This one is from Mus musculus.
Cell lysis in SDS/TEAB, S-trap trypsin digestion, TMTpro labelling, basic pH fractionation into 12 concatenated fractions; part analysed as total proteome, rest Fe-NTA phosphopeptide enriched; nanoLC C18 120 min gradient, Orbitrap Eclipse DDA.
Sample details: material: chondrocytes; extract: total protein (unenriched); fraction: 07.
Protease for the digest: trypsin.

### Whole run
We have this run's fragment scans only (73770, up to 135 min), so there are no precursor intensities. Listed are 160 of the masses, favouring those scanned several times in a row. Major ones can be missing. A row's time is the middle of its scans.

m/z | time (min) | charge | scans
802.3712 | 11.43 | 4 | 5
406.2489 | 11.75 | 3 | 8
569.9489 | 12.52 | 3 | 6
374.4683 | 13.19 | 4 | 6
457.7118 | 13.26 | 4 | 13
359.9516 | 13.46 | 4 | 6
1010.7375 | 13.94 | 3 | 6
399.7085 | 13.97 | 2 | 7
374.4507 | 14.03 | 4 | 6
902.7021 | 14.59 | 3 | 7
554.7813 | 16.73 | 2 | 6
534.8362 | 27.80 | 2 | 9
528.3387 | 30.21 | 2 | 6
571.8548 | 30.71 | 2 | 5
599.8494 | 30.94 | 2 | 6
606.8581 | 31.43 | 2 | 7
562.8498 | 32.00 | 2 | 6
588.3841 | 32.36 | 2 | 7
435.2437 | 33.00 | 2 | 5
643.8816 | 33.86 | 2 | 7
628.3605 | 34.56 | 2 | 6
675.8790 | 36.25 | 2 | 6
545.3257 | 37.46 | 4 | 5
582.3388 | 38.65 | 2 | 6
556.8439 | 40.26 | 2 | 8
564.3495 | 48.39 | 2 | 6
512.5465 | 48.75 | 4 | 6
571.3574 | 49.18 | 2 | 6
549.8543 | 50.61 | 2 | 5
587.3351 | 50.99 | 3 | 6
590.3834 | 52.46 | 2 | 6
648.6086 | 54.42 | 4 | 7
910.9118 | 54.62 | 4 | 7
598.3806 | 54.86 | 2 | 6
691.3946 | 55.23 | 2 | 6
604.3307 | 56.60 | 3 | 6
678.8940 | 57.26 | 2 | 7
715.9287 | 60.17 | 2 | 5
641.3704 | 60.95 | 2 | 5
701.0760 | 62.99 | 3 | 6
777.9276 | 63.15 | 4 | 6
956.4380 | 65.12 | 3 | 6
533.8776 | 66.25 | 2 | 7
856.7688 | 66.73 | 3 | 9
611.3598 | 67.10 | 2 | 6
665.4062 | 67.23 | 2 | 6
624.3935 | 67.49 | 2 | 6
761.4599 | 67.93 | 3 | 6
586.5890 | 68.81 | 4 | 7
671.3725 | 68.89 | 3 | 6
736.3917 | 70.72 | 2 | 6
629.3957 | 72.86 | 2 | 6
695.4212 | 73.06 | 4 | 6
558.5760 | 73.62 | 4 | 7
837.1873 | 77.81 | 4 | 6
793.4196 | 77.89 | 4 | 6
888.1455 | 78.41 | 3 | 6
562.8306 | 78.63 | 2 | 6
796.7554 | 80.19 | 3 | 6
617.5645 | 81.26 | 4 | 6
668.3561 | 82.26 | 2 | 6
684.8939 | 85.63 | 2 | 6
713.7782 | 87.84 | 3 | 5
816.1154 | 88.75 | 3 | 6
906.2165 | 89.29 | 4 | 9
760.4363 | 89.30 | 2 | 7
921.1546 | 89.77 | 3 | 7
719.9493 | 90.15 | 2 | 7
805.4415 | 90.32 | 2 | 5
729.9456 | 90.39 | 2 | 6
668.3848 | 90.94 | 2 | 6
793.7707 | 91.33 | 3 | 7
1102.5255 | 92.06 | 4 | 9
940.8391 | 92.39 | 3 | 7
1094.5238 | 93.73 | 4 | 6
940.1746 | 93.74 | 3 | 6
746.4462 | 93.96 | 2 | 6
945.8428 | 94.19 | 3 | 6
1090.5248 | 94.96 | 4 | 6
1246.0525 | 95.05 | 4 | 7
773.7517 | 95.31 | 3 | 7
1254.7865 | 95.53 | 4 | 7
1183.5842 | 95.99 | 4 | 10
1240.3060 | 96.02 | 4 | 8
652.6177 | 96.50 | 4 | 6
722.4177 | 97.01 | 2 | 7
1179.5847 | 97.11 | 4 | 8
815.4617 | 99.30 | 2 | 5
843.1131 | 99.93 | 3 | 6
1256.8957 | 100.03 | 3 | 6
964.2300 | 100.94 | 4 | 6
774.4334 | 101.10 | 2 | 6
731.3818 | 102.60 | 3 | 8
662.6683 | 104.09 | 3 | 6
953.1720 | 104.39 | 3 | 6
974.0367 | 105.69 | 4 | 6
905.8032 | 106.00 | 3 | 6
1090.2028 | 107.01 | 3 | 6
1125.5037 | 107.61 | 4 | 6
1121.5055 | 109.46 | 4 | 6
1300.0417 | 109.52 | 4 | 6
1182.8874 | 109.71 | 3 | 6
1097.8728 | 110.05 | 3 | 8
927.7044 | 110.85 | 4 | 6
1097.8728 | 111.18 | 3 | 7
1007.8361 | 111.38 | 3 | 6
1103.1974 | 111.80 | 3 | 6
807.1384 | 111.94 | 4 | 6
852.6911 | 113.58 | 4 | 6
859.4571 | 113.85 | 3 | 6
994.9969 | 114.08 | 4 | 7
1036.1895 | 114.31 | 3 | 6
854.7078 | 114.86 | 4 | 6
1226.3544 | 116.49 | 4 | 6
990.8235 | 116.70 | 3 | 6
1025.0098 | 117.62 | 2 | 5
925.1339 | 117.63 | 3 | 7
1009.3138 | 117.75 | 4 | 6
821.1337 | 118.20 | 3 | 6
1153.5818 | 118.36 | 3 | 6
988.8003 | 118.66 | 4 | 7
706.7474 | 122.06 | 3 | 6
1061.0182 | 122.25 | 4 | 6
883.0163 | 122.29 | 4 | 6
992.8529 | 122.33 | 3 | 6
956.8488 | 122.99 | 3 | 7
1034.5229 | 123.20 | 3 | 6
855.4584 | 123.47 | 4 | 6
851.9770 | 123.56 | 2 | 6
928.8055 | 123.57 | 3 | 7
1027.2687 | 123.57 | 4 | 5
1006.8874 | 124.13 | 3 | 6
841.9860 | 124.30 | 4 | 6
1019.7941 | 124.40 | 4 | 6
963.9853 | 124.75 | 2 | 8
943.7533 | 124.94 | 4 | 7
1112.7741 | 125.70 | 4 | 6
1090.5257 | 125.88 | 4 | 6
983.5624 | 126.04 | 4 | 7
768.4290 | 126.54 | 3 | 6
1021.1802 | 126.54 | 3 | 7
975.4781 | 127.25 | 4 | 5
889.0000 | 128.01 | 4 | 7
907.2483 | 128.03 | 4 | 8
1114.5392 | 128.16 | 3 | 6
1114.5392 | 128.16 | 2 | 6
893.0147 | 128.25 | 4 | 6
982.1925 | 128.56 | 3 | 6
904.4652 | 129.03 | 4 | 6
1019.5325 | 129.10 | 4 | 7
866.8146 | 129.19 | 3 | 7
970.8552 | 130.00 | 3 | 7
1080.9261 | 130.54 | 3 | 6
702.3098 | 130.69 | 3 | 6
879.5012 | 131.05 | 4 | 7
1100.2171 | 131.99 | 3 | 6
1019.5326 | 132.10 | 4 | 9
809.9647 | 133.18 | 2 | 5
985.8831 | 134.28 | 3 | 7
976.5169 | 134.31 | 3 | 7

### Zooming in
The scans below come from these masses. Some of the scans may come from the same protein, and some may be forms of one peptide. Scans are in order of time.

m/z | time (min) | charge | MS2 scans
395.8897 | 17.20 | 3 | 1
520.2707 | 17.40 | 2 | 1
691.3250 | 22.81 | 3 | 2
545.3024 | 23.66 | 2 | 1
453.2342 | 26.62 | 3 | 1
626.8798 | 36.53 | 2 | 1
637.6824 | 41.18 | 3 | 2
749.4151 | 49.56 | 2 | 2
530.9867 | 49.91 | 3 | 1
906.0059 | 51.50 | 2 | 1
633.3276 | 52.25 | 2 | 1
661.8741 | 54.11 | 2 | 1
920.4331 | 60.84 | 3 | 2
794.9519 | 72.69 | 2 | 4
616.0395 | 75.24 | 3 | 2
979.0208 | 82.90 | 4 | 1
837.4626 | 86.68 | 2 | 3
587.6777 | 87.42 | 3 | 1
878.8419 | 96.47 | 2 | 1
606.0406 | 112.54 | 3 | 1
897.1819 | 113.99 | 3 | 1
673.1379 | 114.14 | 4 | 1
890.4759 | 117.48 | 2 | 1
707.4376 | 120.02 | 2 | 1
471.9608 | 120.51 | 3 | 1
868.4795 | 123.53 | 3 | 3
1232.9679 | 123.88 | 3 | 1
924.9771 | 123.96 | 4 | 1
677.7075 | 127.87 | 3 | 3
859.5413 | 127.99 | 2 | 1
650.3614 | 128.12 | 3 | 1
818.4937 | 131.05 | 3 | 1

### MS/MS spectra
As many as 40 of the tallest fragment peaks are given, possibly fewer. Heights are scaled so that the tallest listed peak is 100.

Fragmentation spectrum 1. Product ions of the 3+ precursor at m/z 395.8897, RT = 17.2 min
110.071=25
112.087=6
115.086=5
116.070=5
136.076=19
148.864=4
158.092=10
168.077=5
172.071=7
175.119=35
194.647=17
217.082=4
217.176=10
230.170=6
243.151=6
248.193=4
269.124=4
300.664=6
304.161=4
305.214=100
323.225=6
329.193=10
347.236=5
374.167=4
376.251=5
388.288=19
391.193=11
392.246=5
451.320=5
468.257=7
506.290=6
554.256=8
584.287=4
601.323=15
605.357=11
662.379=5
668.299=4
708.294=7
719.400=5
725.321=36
Potential peptides: no reliable match

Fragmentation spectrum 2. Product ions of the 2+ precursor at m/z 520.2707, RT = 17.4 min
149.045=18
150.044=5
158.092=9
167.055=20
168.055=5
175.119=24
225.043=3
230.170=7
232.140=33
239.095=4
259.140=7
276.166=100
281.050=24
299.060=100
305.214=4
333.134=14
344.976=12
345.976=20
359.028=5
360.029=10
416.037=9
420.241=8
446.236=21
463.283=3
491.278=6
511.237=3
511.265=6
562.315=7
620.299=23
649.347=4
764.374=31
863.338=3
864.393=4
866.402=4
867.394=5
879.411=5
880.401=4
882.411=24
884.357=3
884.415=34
Potential peptides: {"(tmtpro)-DAASDTR": "85%"}
Source protein: C-type lectin domain family 11 member A (Clec11a, O88200)
Fragment annotation: 175.119 y1, 276.166 y2, 620.299 y6, 420.241 b1, 491.278 b2, 562.315 b3, 649.347 b4, 764.374 b5, 158.092 y1-NH3, 259.140 y2-NH3, 463.283 a2, 511.265 p-H2O++, 305.214 intact tag

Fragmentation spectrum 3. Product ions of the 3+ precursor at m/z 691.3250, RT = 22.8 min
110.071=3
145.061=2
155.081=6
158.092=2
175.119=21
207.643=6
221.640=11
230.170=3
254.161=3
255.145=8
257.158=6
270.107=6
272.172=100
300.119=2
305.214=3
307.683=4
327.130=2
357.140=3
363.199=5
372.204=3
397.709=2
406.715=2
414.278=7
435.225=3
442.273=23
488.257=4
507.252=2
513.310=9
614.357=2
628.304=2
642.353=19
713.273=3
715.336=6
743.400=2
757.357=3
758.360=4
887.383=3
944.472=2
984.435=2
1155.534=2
Potential peptides: {"(tmtpro)-HAETSGGSGPGDSGPSDPR": "99%"}
Source protein: Zinc finger CCCH domain-containing protein 4 (Zc3h4, Q6ZPZ3)
Fragment annotation: 175.119 y1, 272.172 y2, 628.304 y6, 715.336 y7, 887.383 y9, 984.435 y10, 442.273 b1, 221.640 b1++, 513.310 b2, 257.158 b2++, 642.353 b3, 743.400 b4, 372.204 b4++, 944.472 b7, 158.092 y1-NH3, 254.161 y2-H2O, 255.145 y2-NH3, 363.199 b4-H2O++, 406.715 b5-H2O++, 435.225 b6-H2O++, 507.252 b8-H2O++, 414.278 a1, 614.357 a3, 145.061 SG internal, 155.081 GP internal, 270.107 PGD internal, 300.119 PSD internal, 327.130 GPGD internal, 357.140 PGDS internal, 110.071 H immonium, 305.214 intact tag

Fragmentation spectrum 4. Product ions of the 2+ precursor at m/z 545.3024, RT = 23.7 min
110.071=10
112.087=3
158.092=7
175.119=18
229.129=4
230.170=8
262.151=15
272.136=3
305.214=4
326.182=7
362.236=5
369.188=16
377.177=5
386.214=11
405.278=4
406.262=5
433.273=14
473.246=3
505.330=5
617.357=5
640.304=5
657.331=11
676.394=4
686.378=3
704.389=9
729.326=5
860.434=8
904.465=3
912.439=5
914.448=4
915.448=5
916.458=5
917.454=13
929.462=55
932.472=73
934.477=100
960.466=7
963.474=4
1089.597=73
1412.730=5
Potential peptides: {"(tmtpro)-GAPSSPGGR": "99%"}
Source protein: Coiled-coil domain-containing protein 117 (Ccdc117, Q6PB51)
Fragment annotation: 175.119 y1, 386.214 y4, 473.246 y5, 657.331 y7, 362.236 b1, 433.273 b2, 617.357 b4, 704.389 b5, 158.092 y1-NH3, 272.136 y3-NH3, 369.188 y4-NH3, 640.304 y7-NH3, 686.378 b5-H2O, 405.278 a2, 676.394 a5, 1089.597 p, 112.087 R-NH3 immonium, 305.214 intact tag

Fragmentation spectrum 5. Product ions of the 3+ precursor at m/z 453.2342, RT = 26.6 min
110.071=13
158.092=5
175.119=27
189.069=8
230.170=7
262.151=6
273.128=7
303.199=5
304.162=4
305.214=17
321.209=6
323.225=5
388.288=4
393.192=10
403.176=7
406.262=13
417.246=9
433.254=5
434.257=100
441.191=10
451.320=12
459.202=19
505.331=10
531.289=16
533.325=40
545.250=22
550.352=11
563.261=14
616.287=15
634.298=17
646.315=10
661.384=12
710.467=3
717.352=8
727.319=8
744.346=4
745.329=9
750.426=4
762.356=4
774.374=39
Potential peptides: not identified

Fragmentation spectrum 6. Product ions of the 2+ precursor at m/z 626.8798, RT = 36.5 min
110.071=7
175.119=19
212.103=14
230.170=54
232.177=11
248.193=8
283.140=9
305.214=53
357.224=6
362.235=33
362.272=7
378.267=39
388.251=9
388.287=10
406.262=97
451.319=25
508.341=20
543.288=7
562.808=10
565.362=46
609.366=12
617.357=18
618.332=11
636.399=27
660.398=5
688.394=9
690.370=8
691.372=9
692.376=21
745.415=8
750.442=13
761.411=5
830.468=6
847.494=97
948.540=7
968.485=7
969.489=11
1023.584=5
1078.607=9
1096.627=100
Potential peptides: {"(tmtpro)-TPNAGGK(tmtpro)": "99%"}
Source protein: Zinc finger CCCH domain-containing protein 4 (Zc3h4, Q6ZPZ3)
Fragment annotation: 451.319 y1, 508.341 y2, 565.362 y3, 636.399 y4, 750.442 y5, 847.494 y6, 406.262 b1, 617.357 b3, 688.394 b4, 745.415 b5, 830.468 y6-NH3, 378.267 a1, 660.398 a4, 212.103 PN internal, 283.140 PNA internal, 305.214 intact tag

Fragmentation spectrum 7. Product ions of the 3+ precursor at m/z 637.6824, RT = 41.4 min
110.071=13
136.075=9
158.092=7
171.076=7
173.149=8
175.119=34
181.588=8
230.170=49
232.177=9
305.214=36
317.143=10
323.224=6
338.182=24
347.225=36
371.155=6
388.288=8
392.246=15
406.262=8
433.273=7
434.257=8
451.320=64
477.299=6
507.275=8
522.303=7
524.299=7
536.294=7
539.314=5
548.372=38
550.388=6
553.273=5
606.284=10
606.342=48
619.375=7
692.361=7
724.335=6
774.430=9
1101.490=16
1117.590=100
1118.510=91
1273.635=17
Potential peptides: {"(tmtpro)-TAEPASDTSAQPK(tmtpro)": "99%"}
Source protein: Zinc finger CCCH domain-containing protein 4 (Zc3h4, Q6ZPZ3)
Fragment annotation: 451.320 y1, 548.372 y2, 406.262 b1, 477.299 b2, 606.342 b3, 774.430 b5, 371.155 PASD internal, 305.214 intact tag

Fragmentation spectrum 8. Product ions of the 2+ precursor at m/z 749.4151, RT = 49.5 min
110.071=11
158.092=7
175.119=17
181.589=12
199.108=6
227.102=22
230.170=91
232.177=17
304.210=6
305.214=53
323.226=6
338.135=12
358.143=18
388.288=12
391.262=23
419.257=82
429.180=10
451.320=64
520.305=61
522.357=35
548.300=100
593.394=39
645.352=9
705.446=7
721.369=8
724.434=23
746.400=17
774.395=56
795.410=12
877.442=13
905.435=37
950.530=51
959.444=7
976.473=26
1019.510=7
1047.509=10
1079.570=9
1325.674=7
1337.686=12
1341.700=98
Potential peptides: {"(tmtpro)-NEPEMAAK(tmtpro)": "99%"}
Source protein: Alpha-2-macroglobulin receptor-associated protein (Lrpap1, P55302)
Fragment annotation: 451.320 y1, 522.357 y2, 593.394 y3, 724.434 y4, 950.530 y6, 1079.570 y7, 419.257 b1, 548.300 b2, 645.352 b3, 774.395 b4, 905.435 b5, 976.473 b6, 1047.509 b7, 959.444 b6-NH3, 391.262 a1, 520.305 a2, 746.400 a4, 877.442 a5, 1019.510 a7, 199.108 EP-CO internal, 227.102 EP internal, 358.143 PEM internal, 429.180 PEMA internal, 305.214 intact tag

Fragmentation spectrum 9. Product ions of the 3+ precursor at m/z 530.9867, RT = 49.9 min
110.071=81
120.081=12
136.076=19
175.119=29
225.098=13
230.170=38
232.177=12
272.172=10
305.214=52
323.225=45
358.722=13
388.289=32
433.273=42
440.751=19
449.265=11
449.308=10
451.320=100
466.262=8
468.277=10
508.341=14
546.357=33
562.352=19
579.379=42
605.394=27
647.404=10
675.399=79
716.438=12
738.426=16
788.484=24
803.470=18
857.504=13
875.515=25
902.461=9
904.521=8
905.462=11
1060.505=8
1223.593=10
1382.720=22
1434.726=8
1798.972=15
Potential peptides: {"(tmtpro)-QLEISHQK(tmtpro)": "99%"}
Source protein: Alpha-2-macroglobulin receptor-associated protein (Lrpap1, P55302)
Fragment annotation: 451.320 y1, 579.379 y2, 716.438 y3, 358.722 y3++, 803.470 y4, 433.273 b1, 546.357 b2, 675.399 b3, 788.484 b4, 875.515 b5, 562.352 y2-NH3, 857.504 b5-H2O, 647.404 a3, 225.098 SH internal, 110.071 H immonium, 305.214 intact tag

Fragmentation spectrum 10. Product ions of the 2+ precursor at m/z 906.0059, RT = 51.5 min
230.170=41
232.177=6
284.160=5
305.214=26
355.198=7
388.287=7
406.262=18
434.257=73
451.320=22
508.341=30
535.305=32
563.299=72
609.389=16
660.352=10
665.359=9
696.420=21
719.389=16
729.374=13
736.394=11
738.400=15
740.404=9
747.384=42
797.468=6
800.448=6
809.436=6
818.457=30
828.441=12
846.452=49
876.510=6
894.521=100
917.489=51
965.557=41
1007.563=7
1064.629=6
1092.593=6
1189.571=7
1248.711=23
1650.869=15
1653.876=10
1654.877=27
Potential peptides: {"(tmtpro)-EEPSVAPTSTGK(tmtpro)": "99%"}
Source protein: NADH dehydrogenase [ubiquinone] 1 alpha subcomplex assembly factor 2 (Ndufaf2, Q59J78)
Fragment annotation: 451.320 y1, 508.341 y2, 609.389 y3, 696.420 y4, 797.468 y5, 894.521 y6, 965.557 y7, 1064.629 y8, 1248.711 y10, 434.257 b1, 563.299 b2, 660.352 b3, 747.384 b4, 846.452 b5, 917.489 b6, 876.510 y6-H2O, 729.374 b4-H2O, 828.441 b5-H2O, 406.262 a1, 535.305 a2, 719.389 a4, 818.457 a5, 284.160 PSV internal, 355.198 PSVA internal, 305.214 intact tag

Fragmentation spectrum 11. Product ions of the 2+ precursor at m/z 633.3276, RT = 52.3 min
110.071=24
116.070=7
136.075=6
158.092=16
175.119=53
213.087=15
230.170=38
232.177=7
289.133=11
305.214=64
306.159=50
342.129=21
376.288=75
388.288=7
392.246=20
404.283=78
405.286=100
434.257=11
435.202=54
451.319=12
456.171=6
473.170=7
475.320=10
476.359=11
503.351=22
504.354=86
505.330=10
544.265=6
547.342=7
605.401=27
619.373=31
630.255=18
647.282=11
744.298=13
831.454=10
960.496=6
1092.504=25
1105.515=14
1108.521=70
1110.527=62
Potential peptides: {"(tmtpro)-SLNPDEMR": "99%"}
Source protein: Importin subunit alpha-5 (Kpna1, Q60960)
Fragment annotation: 175.119 y1, 306.159 y2, 435.202 y3, 647.282 y5, 392.246 b1, 505.330 b2, 619.373 b3, 831.454 b5, 960.496 b6, 158.092 y1-NH3, 289.133 y2-NH3, 630.255 y5-NH3, 744.298 y6-NH3, 342.129 PDE internal, 456.171 NPDE internal, 473.170 PDEM internal, 305.214 intact tag

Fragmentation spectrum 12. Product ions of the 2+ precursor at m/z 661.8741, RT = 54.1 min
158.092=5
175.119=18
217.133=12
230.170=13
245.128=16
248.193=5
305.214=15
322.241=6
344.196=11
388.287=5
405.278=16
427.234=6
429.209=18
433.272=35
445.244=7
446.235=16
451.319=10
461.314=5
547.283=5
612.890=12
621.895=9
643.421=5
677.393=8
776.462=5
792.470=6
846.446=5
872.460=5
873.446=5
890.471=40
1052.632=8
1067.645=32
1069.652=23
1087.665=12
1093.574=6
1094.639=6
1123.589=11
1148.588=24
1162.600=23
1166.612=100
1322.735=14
Potential peptides: {"(tmtpro)-QPFVTPSSR": "99%"}
Source protein: Nuclear pore complex protein Nup107 (Nup107, Q8BH74)
Fragment annotation: 175.119 y1, 446.235 y4, 547.283 y5, 890.471 y8, 433.272 b1, 677.393 b3, 776.462 b4, 158.092 y1-NH3, 429.209 y4-NH3, 872.460 y8-H2O, 873.446 y8-NH3, 405.278 a1, 1322.735 p, 344.196 PFV internal, 445.244 PFVT internal, 305.214 intact tag

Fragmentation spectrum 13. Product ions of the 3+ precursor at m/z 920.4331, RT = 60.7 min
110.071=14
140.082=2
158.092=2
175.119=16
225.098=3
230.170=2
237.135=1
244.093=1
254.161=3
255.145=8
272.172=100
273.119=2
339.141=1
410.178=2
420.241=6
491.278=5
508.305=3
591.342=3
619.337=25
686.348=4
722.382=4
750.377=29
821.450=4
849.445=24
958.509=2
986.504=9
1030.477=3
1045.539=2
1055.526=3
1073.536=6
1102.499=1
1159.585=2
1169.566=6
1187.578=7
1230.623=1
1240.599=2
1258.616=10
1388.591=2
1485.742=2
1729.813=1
Potential peptides: {"(tmtpro)-DAQMVHSNALNEDTQDELGDPR": "99%"}
Source protein: Alpha-2-macroglobulin receptor-associated protein (Lrpap1, P55302)
Fragment annotation: 175.119 y1, 272.172 y2, 686.348 y6, 1030.477 y9, 1388.591 y12, 420.241 b1, 491.278 b2, 619.337 b3, 750.377 b4, 849.445 b5, 986.504 b6, 1073.536 b7, 1187.578 b8, 1258.616 b9, 1485.742 b11, 1729.813 b13, 158.092 y1-NH3, 254.161 y2-H2O, 255.145 y2-NH3, 1055.526 b7-H2O, 1169.566 b8-H2O, 1240.599 b9-H2O, 591.342 a3, 722.382 a4, 821.450 a5, 958.509 a6, 1045.539 a7, 1159.585 a8, 1230.623 a9, 225.098 HS internal, 237.135 VH internal, 244.093 NE internal, 273.119 SNA internal, 339.141 HSN internal, 410.178 HSNA internal, 110.071 H immonium

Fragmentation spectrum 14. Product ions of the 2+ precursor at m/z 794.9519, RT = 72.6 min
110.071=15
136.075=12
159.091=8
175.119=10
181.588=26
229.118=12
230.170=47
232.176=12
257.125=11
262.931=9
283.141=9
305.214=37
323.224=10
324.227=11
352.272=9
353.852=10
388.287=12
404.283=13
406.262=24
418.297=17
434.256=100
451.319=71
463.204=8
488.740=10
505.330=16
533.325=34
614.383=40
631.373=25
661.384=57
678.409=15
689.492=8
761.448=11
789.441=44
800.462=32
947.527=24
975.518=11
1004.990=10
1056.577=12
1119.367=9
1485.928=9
Potential peptides: {"(tmtpro)-EVQQWYK(tmtpro)": "99%"}
Source protein: Neuronal calcium sensor 1 (Ncs1, Q8BNY6)
Fragment annotation: 451.319 y1, 614.383 y2, 800.462 y3, 1056.577 y5, 434.256 b1, 533.325 b2, 661.384 b3, 789.441 b4, 975.518 b5, 406.262 a1, 505.330 a2, 761.448 a4, 947.527 a5, 257.125 QQ internal, 136.075 Y immonium, 159.091 W immonium, 305.214 intact tag

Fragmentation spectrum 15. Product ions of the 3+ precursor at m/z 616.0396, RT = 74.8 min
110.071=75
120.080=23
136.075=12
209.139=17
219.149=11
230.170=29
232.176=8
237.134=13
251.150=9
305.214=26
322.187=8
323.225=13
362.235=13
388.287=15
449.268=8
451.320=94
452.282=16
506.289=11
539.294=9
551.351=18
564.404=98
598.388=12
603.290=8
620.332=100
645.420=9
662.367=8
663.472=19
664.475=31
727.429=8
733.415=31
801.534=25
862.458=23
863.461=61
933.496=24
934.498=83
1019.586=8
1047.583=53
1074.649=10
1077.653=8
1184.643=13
Potential peptides: {"(tmtpro)-GSGNLEAIHVIK(tmtpro)": "99%"}
Source protein: T-complex protein 1 subunit beta (Cct2, P80314)
Fragment annotation: 451.320 y1, 564.404 y2, 663.472 y3, 362.235 b1, 449.268 b2, 506.289 b3, 620.332 b4, 733.415 b5, 862.458 b6, 933.496 b7, 209.139 HV-CO internal, 237.134 HV internal, 251.150 IH internal, 322.187 AIH internal, 110.071 H immonium, 305.214 intact tag

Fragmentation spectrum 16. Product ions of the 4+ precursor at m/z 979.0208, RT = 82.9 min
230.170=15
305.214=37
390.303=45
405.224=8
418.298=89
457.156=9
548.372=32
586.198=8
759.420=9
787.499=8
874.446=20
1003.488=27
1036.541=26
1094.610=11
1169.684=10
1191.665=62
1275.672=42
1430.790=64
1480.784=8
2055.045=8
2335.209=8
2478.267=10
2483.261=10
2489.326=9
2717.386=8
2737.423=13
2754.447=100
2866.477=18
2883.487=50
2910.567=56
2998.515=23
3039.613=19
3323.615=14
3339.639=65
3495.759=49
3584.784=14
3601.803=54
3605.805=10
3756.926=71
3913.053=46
Potential peptides: unassigned

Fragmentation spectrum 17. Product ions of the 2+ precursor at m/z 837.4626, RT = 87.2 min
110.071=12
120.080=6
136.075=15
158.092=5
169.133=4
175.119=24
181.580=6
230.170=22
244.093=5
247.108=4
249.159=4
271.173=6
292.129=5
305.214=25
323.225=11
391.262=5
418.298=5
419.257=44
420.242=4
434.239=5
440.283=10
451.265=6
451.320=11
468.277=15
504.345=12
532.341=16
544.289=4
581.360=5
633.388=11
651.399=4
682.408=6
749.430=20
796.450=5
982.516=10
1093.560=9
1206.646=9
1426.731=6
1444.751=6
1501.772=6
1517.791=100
Potential peptides: {"(tmtpro)-YLTNEGIQYLR": "99%"}
Source protein: Small ribosomal subunit protein eS10 (Rps10, P63325)
Fragment annotation: 175.119 y1, 451.265 y3, 749.430 y6, 1093.560 y9, 1206.646 y10, 468.277 b1, 581.360 b2, 682.408 b3, 796.450 b4, 982.516 b6, 158.092 y1-NH3, 271.173 y2-NH3, 434.239 y3-NH3, 440.283 a1, 136.075 Y immonium, 305.214 intact tag

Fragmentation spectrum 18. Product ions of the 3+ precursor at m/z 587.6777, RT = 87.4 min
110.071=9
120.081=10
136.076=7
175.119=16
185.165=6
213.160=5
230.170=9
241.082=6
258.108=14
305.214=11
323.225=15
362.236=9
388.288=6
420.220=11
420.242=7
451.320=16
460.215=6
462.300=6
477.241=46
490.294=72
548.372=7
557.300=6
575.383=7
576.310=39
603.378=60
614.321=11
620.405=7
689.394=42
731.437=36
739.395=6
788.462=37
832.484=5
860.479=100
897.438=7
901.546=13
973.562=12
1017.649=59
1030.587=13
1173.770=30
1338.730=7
Potential peptides: {"(tmtpro)-GQIQEIVLVGGSTR": "99%"}
Source protein: Heat shock-related 70 kDa protein 2 (Hspa2, P17156)
Fragment annotation: 175.119 y1, 420.220 y4, 477.241 y5, 576.310 y6, 689.394 y7, 788.462 y8, 901.546 y9, 1030.587 y10, 362.236 b1, 490.294 b2, 603.378 b3, 731.437 b4, 860.479 b5, 973.562 b6, 460.215 y5-NH3, 462.300 a2, 575.383 a3, 832.484 a5, 185.165 IV-CO internal, 213.160 IV internal, 258.108 QE internal, 305.214 intact tag

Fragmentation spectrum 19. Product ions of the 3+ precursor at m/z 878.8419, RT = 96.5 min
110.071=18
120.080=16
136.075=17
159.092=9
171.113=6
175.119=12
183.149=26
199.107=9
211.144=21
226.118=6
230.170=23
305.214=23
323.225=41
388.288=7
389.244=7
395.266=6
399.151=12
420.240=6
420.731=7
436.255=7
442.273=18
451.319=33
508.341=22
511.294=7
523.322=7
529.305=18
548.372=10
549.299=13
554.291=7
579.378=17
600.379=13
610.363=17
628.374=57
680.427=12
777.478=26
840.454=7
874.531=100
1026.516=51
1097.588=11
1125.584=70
Potential peptides: {"(tmtpro)-HSVPDEGVPLLAQLPPTAGK(tmtpro)": "99%"}
Source protein: Tuftelin-interacting protein 11 (Tfip11, Q9ERA6)
Fragment annotation: 451.319 y1, 508.341 y2, 579.378 y3, 680.427 y4, 777.478 y5, 389.244 y5++, 874.531 y6, 442.273 b1, 529.305 b2, 628.374 b3, 840.454 b5, 420.731 b5++, 1026.516 b7, 1125.584 b8, 511.294 b2-H2O, 610.363 b3-H2O, 554.291 b8-H2O++, 600.379 a3, 1097.588 a8, 171.113 PT-CO internal, 183.149 PL-CO internal, 199.107 PT internal, 211.144 PL internal, 395.266 PLLA internal, 399.151 PDEG internal, 436.255 QLPP internal, 523.322 PLLAQ internal, 110.071 H immonium, 305.214 intact tag

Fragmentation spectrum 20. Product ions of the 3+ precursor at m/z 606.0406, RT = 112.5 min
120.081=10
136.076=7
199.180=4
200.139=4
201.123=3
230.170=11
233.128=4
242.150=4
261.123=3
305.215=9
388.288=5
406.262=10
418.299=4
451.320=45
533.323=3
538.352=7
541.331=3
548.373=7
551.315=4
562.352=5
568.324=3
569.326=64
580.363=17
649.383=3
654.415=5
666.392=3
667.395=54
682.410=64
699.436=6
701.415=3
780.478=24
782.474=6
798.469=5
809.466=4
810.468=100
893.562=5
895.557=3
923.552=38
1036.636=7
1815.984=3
Potential peptides: {"(tmtpro)-TYIQLLISEK(tmtpro)": "99%"}
Source protein: Nuclear pore complex protein Nup107 (Nup107, Q8BH74)
Fragment annotation: 451.320 y1, 580.363 y2, 667.395 y3, 780.478 y4, 893.562 y5, 406.262 b1, 569.326 b2, 682.410 b3, 810.468 b4, 923.552 b5, 1036.636 b6, 562.352 y2-H2O, 649.383 y3-H2O, 551.315 b2-H2O, 541.331 a2, 654.415 a3, 782.474 a4, 895.557 a5, 201.123 IS internal, 242.150 IQ internal, 136.076 Y immonium, 305.215 intact tag

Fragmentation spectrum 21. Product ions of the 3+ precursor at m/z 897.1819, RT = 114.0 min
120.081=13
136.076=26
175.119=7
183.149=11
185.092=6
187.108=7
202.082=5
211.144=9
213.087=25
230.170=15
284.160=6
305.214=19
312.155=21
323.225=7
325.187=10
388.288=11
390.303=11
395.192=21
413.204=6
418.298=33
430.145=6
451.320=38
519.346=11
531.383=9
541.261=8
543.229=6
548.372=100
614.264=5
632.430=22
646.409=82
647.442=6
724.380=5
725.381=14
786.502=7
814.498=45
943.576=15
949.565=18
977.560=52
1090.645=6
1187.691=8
Potential peptides: {"(tmtpro)-ILDPAYPDVTLPLNSEVPK(tmtpro)": "99%"}
Source protein: Ubiquitin conjugation factor E4 B (Ube4b, Q9ES00)
Fragment annotation: 451.320 y1, 548.372 y2, 647.442 y3, 1090.645 y7, 1187.691 y8, 418.298 b1, 531.383 b2, 646.409 b3, 814.498 b5, 977.560 b6, 390.303 a1, 786.502 a5, 949.565 a6, 183.149 LP-CO internal, 185.092 DP-CO internal, 202.082 NS internal, 211.144 LP internal, 213.087 DP internal, 312.155 PDV internal, 325.187 PLN internal, 413.204 PDVT internal, 541.261 PLNSE internal, 136.076 Y immonium, 305.214 intact tag

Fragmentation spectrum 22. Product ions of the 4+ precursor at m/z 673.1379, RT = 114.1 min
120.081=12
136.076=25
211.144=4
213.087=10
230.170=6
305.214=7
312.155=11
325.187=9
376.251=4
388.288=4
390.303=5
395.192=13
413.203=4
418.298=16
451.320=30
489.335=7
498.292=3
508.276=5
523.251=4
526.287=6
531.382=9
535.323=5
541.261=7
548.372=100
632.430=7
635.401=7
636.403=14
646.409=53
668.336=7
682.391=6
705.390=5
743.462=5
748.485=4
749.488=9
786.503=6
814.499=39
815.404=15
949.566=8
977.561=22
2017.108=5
Same neutral mass as scan 21, in a different charge state and at about the same time. Recurring here: that scan's b1, b2, b3, b5, b6, y1 and y2.
Potential peptides: {"(tmtpro)-ILDPAYPDVTLPLNSEVPK(tmtpro)": "90%"}
Source protein: Ubiquitin conjugation factor E4 B (Ube4b, Q9ES00)
Fragment annotation: 451.320 y1, 548.372 y2, 418.298 b1, 531.382 b2, 646.409 b3, 743.462 b4, 814.499 b5, 977.561 b6, 390.303 a1, 786.503 a5, 949.566 a6, 211.144 LP internal, 213.087 DP internal, 312.155 PDV internal, 325.187 PLN internal, 413.203 PDVT internal, 526.287 PDVTL internal, 541.261 PLNSE internal, 136.076 Y immonium, 305.214 intact tag

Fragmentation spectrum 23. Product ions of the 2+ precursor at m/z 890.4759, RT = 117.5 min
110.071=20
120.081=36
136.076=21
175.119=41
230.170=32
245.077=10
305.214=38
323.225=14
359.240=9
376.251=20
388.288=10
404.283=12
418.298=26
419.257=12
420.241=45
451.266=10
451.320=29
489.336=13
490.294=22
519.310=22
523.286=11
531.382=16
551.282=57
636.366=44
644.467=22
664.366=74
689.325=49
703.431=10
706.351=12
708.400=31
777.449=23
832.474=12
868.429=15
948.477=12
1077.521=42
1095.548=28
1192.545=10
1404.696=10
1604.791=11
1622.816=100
Potential peptides: {"(tmtpro)-ALVDELEW(diox)EIAR": "90%"}
Source protein: Protein canopy homolog 2 (Cnpy2, Q9QXT0)
Fragment annotation: 175.119 y1, 359.240 y3, 706.351 y5, 948.477 y7, 1077.521 y8, 1192.545 y9, 1404.696 y11, 376.251 b1, 489.336 b2, 703.431 b4, 832.474 b5, 689.325 y5-NH3, 305.214 intact tag

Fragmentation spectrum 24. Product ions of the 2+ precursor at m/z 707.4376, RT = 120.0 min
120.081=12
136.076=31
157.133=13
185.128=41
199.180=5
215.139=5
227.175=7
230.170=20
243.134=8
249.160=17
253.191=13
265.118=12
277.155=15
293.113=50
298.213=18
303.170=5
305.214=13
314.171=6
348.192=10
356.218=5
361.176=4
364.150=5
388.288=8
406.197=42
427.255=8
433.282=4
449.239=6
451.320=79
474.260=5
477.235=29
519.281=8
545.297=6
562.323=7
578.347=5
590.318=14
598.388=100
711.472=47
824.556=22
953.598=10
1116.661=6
Potential peptides: {"IAIYELLFK(tmtpro)": "99%"}
Source protein: Small ribosomal subunit protein eS10 (Rps10, P63325)
Fragment annotation: 451.320 y1, 598.388 y2, 711.472 y3, 824.556 y4, 953.598 y5, 1116.661 y6, 185.128 b2, 298.213 b3, 590.318 b5, 157.133 a2, 562.323 a5, 199.180 LL-CO internal, 215.139 EL-CO internal, 227.175 LL internal, 243.134 EL internal, 249.160 IY-CO internal, 265.118 YE-CO internal, 277.155 IY internal, 293.113 YE internal, 348.192 AIY internal, 356.218 ELL internal, 406.197 IYE internal, 477.235 AIYE internal, 519.281 IYEL internal, 120.081 F immonium, 136.076 Y immonium, 305.214 intact tag

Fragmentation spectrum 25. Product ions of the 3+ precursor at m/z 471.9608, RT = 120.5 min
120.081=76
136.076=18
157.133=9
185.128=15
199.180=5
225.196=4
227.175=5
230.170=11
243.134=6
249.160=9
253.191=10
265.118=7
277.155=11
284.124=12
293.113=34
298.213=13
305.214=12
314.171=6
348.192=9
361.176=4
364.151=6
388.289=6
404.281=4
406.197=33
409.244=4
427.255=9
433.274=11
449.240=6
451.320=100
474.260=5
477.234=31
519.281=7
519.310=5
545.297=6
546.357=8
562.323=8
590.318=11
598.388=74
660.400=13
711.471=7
The same neutral mass as scan 24, in a different charge state and at about the same time. Recurring here: that scan's b2, b3, b5, y1, y2 and y3.
Potential peptides: {"IAIYELLFK(tmtpro)": "99%"}
Source protein: Small ribosomal subunit protein eS10 (Rps10, P63325)
Fragment annotation: 451.320 y1, 598.388 y2, 711.471 y3, 185.128 b2, 298.213 b3, 590.318 b5, 157.133 a2, 562.323 a5, 199.180 LL-CO internal, 227.175 LL internal, 243.134 EL internal, 249.160 IY-CO internal, 265.118 YE-CO internal, 277.155 IY internal, 293.113 YE internal, 348.192 AIY internal, 406.197 IYE internal, 477.234 AIYE internal, 519.281 IYEL internal, 120.081 F immonium, 136.076 Y immonium, 305.214 intact tag

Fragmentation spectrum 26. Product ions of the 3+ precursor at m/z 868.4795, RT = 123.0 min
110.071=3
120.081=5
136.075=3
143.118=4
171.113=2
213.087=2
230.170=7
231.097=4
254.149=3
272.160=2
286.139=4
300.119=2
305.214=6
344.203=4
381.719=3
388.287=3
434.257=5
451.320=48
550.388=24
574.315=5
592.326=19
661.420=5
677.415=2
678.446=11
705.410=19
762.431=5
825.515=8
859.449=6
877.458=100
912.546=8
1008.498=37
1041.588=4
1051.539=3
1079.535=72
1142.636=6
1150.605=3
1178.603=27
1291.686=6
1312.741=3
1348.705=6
Potential peptides: {"(tmtpro)-EGTIGDMAVLGITESFQVK(tmtpro)": "99%"}
Source protein: T-complex protein 1 subunit beta (Cct2, P80314)
Fragment annotation: 451.320 y1, 550.388 y2, 678.446 y3, 825.515 y4, 912.546 y5, 1041.588 y6, 1142.636 y7, 1312.741 y9, 434.257 b1, 592.326 b3, 705.410 b4, 762.431 b5, 877.458 b6, 1008.498 b7, 1079.535 b8, 1178.603 b9, 1291.686 b10, 1348.705 b11, 661.420 y3-NH3, 574.315 b3-H2O, 859.449 b6-H2O, 677.415 a4, 1051.539 a8, 1150.605 a9, 143.118 IG-CO internal, 171.113 IG internal, 213.087 TE-H2O internal, 231.097 TE internal, 254.149 GTI-H2O internal, 272.160 GTI internal, 286.139 IGD internal, 120.081 F immonium, 305.214 intact tag

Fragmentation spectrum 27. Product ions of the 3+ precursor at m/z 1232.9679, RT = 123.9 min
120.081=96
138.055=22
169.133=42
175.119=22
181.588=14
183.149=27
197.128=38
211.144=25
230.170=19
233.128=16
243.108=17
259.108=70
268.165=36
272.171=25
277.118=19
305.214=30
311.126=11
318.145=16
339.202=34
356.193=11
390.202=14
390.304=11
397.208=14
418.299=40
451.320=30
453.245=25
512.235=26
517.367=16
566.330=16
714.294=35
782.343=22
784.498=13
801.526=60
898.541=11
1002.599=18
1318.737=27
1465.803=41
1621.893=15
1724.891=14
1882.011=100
Potential peptides: {"(ac)-SFIPVAEDSDFPIQNLPYGVFSTQSNPK(tmtpro)PR": "90%"}
Source protein: Fumarylacetoacetase (Fah, P35505)
Fragment annotation: 175.119 y1, 272.171 y2, 801.526 y4, 1002.599 y6, 1318.737 y9, 1465.803 y10, 1621.893 y12, 1882.011 y14, 277.118 b2, 390.202 b3, 784.498 y4-NH3, 898.541 y5-NH3, 259.108 b2-H2O, 169.133 PV-CO internal, 183.149 IP-CO internal, 197.128 PV internal, 211.144 IP internal, 243.108 QN internal, 268.165 PVA internal, 318.145 PYG internal, 339.202 PIQ internal, 356.193 IQN internal, 397.208 PVAE internal, 453.245 PIQN internal, 512.235 PVAED internal, 566.330 PIQNL internal, 120.081 F immonium, 305.214 intact tag

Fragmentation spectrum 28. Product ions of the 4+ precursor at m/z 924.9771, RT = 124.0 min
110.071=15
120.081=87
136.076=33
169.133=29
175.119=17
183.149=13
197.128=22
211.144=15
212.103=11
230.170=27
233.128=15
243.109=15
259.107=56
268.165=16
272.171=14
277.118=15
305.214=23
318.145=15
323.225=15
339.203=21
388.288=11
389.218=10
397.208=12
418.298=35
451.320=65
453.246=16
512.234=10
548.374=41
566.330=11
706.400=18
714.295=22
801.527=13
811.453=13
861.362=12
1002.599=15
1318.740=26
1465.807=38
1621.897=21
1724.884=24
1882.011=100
The same neutral mass as scan 27, in a different charge state and at about the same time. Shared peaks include that scan's y1, y2, y4, y6, y9, y10, y12 and y14.
Potential peptides: {"(ac)-SFIPVAEDSDFPIQNLPYGVFSTQSNPK(tmtpro)PR": "90%"}
Source protein: Fumarylacetoacetase (Fah, P35505)
Fragment annotation: 175.119 y1, 272.171 y2, 801.527 y4, 1002.599 y6, 1318.740 y9, 1465.807 y10, 1621.897 y12, 811.453 y12++, 1882.011 y14, 277.118 b2, 259.107 b2-H2O, 169.133 PV-CO internal, 183.149 IP-CO internal, 197.128 PV internal, 211.144 IP internal, 212.103 NP internal, 243.109 QN internal, 268.165 PVA internal, 318.145 PYG internal, 339.203 PIQ internal, 397.208 PVAE internal, 453.246 PIQN internal, 512.234 PVAED internal, 566.330 PIQNL internal, 120.081 F immonium, 136.076 Y immonium, 305.214 intact tag

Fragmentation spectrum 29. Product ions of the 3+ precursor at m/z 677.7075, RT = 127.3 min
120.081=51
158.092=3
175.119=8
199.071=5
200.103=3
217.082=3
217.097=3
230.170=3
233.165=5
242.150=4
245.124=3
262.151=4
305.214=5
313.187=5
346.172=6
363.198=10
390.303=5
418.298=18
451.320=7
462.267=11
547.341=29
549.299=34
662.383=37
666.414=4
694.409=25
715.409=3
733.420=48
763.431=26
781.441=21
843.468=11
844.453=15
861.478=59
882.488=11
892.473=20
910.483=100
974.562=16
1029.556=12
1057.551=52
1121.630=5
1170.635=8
Potential peptides: {"(tmtpro)-IEFSEFIQALSVTSR": "99%"}
Source protein: Neuronal calcium sensor 1 (Ncs1, Q8BNY6)
Fragment annotation: 175.119 y1, 262.151 y2, 363.198 y3, 462.267 y4, 549.299 y5, 662.383 y6, 733.420 y7, 861.478 y8, 974.562 y9, 1121.630 y10, 418.298 b1, 547.341 b2, 694.409 b3, 781.441 b4, 910.483 b5, 1057.551 b6, 1170.635 b7, 158.092 y1-NH3, 245.124 y2-NH3, 346.172 y3-NH3, 715.409 y7-H2O, 843.468 y8-H2O, 844.453 y8-NH3, 763.431 b4-H2O, 892.473 b5-H2O, 390.303 a1, 666.414 a3, 882.488 a5, 1029.556 a6, 199.071 SE-H2O internal, 200.103 QA internal, 217.082 SE internal, 242.150 IQ internal, 313.187 IQA internal, 120.081 F immonium, 305.214 intact tag

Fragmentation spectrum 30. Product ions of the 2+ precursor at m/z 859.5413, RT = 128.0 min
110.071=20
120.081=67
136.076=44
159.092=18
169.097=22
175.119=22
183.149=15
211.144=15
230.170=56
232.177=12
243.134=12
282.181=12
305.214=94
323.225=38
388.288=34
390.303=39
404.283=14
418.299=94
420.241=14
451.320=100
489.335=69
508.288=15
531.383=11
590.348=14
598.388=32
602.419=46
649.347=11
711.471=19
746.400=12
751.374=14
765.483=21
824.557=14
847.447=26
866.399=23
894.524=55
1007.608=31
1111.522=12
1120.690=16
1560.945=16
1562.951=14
Against scan 24, the neutral mass is about 304.21 Da heavier. Shared peaks include scan 24's y1, y2, y3 and y4. Shifted by that mass: scan 24's b2 to 489.335, b3 to 602.419, b5 to 894.524.
Potential peptides: {"(tmtpro)-IAIYELLFK(tmtpro)": "99%"}
Source protein: Small ribosomal subunit protein eS10 (Rps10, P63325)
Fragment annotation: 451.320 y1, 598.388 y2, 711.471 y3, 824.557 y4, 418.299 b1, 489.335 b2, 602.419 b3, 765.483 b4, 894.524 b5, 1007.608 b6, 1120.690 b7, 390.303 a1, 243.134 EL internal, 120.081 F immonium, 136.076 Y immonium, 305.214 intact tag

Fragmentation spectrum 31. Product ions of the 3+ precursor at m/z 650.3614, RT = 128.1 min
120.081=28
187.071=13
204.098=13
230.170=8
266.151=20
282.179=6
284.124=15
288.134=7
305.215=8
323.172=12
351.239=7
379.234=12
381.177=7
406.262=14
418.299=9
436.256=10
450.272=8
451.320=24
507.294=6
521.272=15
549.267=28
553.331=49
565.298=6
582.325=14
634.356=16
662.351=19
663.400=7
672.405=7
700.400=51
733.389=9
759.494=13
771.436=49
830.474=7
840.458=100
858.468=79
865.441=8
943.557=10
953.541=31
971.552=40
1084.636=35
Potential peptides: {"(tmtpro)-TFFASLLPEGPPALAN": "99%"}
Source protein: Homocysteine-responsive endoplasmic reticulum-resident ubiquitin-like domain member 1 protein (Herpud1, Q9JJK5)
Fragment annotation: 204.098 y2, 582.325 y6, 865.441 y9, 406.262 b1, 553.331 b2, 700.400 b3, 771.436 b4, 858.468 b5, 971.552 b6, 1084.636 b7, 187.071 y2-NH3, 565.298 y6-NH3, 840.458 b5-H2O, 953.541 b6-H2O, 672.405 a3, 830.474 a5, 943.557 a6, 266.151 PPA internal, 282.179 PAL internal, 284.124 PEG internal, 323.172 GPPA internal, 379.234 PPAL internal, 381.177 PEGP internal, 450.272 PPALA internal, 549.267 PEGPPA internal, 120.081 F immonium, 305.215 intact tag

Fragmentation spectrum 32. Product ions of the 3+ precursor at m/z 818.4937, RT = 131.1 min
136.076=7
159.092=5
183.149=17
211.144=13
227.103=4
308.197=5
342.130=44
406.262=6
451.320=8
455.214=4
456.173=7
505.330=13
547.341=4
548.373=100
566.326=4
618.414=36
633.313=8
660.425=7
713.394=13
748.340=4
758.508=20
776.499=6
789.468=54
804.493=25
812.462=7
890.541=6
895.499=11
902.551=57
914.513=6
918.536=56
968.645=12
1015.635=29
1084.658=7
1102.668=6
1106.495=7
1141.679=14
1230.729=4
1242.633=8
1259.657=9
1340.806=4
Potential peptides: {"(tmtpro)-TVLWNPEDLIPLPIPK(tmtpro)": "99%"}
Source protein: Zinc finger CCCH domain-containing protein 4 (Zc3h4, Q6ZPZ3)
Fragment annotation: 451.320 y1, 548.373 y2, 758.508 y4, 968.645 y6, 406.262 b1, 505.330 b2, 618.414 b3, 804.493 b4, 918.536 b5, 1259.657 b8, 1242.633 b8-NH3, 776.499 a4, 890.541 a5, 183.149 IP-CO internal, 211.144 IP internal, 227.103 PE internal, 308.197 PLP internal, 342.130 PED internal, 455.214 PEDL internal, 456.173 NPED internal, 159.092 W immonium

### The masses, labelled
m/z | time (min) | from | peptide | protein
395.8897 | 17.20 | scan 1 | no label | -
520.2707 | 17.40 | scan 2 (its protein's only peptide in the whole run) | (tmtpro)-DAASDTR | Clec11a (rests on one peptide)
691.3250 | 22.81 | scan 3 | (tmtpro)-HAETSGGSGPGDSGPSDPR | Zc3h4
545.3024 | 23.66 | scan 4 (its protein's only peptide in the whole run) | (tmtpro)-GAPSSPGGR | Ccdc117 (rests on one peptide)
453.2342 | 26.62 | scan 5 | no label | -
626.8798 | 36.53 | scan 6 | (tmtpro)-TPNAGGK(tmtpro) | Zc3h4
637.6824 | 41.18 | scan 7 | (tmtpro)-TAEPASDTSAQPK(tmtpro) | Zc3h4
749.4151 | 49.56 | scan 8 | (tmtpro)-NEPEMAAK(tmtpro) | Lrpap1
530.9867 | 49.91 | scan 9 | (tmtpro)-QLEISHQK(tmtpro) | Lrpap1
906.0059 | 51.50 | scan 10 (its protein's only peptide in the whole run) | (tmtpro)-EEPSVAPTSTGK(tmtpro) | Ndufaf2 (rests on one peptide)
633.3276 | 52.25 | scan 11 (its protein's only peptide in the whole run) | (tmtpro)-SLNPDEMR | Kpna1 (rests on one peptide)
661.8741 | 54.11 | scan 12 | (tmtpro)-QPFVTPSSR | Nup107
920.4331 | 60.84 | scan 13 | (tmtpro)-DAQMVHSNALNEDTQDELGDPR | Lrpap1
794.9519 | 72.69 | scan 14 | (tmtpro)-EVQQWYK(tmtpro) | Ncs1
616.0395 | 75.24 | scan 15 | (tmtpro)-GSGNLEAIHVIK(tmtpro) | Cct2
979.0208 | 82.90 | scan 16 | no label | -
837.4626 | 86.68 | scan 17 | (tmtpro)-YLTNEGIQYLR | Rps10
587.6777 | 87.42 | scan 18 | (tmtpro)-GQIQEIVLVGGSTR | Hspa2
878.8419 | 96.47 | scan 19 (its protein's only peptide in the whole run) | (tmtpro)-HSVPDEGVPLLAQLPPTAGK(tmtpro) | Tfip11 (rests on one peptide)
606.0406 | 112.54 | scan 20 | (tmtpro)-TYIQLLISEK(tmtpro) | Nup107
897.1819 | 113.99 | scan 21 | (tmtpro)-ILDPAYPDVTLPLNSEVPK(tmtpro) | Ube4b
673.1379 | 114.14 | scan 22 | (tmtpro)-ILDPAYPDVTLPLNSEVPK(tmtpro) | Ube4b
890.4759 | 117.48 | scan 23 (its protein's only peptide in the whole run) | (tmtpro)-ALVDELEW(diox)EIAR | Cnpy2 (rests on one peptide)
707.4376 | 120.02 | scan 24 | IAIYELLFK(tmtpro) | Rps10
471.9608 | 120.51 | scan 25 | IAIYELLFK(tmtpro) | Rps10
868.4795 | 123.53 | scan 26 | (tmtpro)-EGTIGDMAVLGITESFQVK(tmtpro) | Cct2
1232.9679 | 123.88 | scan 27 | (ac)-SFIPVAEDSDFPIQNLPYGVFSTQSNPK(tmtpro)PR | Fah
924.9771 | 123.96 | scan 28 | (ac)-SFIPVAEDSDFPIQNLPYGVFSTQSNPK(tmtpro)PR | Fah
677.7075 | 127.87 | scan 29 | (tmtpro)-IEFSEFIQALSVTSR | Ncs1
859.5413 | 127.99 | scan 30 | (tmtpro)-IAIYELLFK(tmtpro) | Rps10
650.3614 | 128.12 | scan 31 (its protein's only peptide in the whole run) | (tmtpro)-TFFASLLPEGPPALAN | Herpud1 (rests on one peptide)
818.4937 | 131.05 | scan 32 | (tmtpro)-TVLWNPEDLIPLPIPK(tmtpro) | Zc3h4

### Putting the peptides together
- Scans 3, 6, 7 and 32: 4 peptides of Zinc finger CCCH domain-containing protein 4 (Zc3h4, Q6ZPZ3). These scans cover residues 882-900, 983-998 and 1154-1173 of its 1304 residues.
- Scans 8, 9 and 13: 3 peptides of Alpha-2-macroglobulin receptor-associated protein (Lrpap1, P55302). These scans cover residues 43-50, 132-153 and 300-307 of its 360 residues.
- Scans 12 and 20: 2 peptides of Nuclear pore complex protein Nup107 (Nup107, Q8BH74). These scans cover residues 61-69 and 576-585 of its 926 residues.
- Scans 14 and 29: 2 peptides of Neuronal calcium sensor 1 (Ncs1, Q8BNY6). These scans cover residues 26-32 and 80-94 of its 190 residues.
- Scans 15 and 26: 2 peptides of T-complex protein 1 subunit beta (Cct2, P80314). These scans cover residues 192-203 and 482-500 of its 535 residues.
- Scans 17, 24, 25 and 30: 2 peptides of Small ribosomal subunit protein eS10 (Rps10, P63325). These scans cover residues 9-17 and 70-80 of its 165 residues.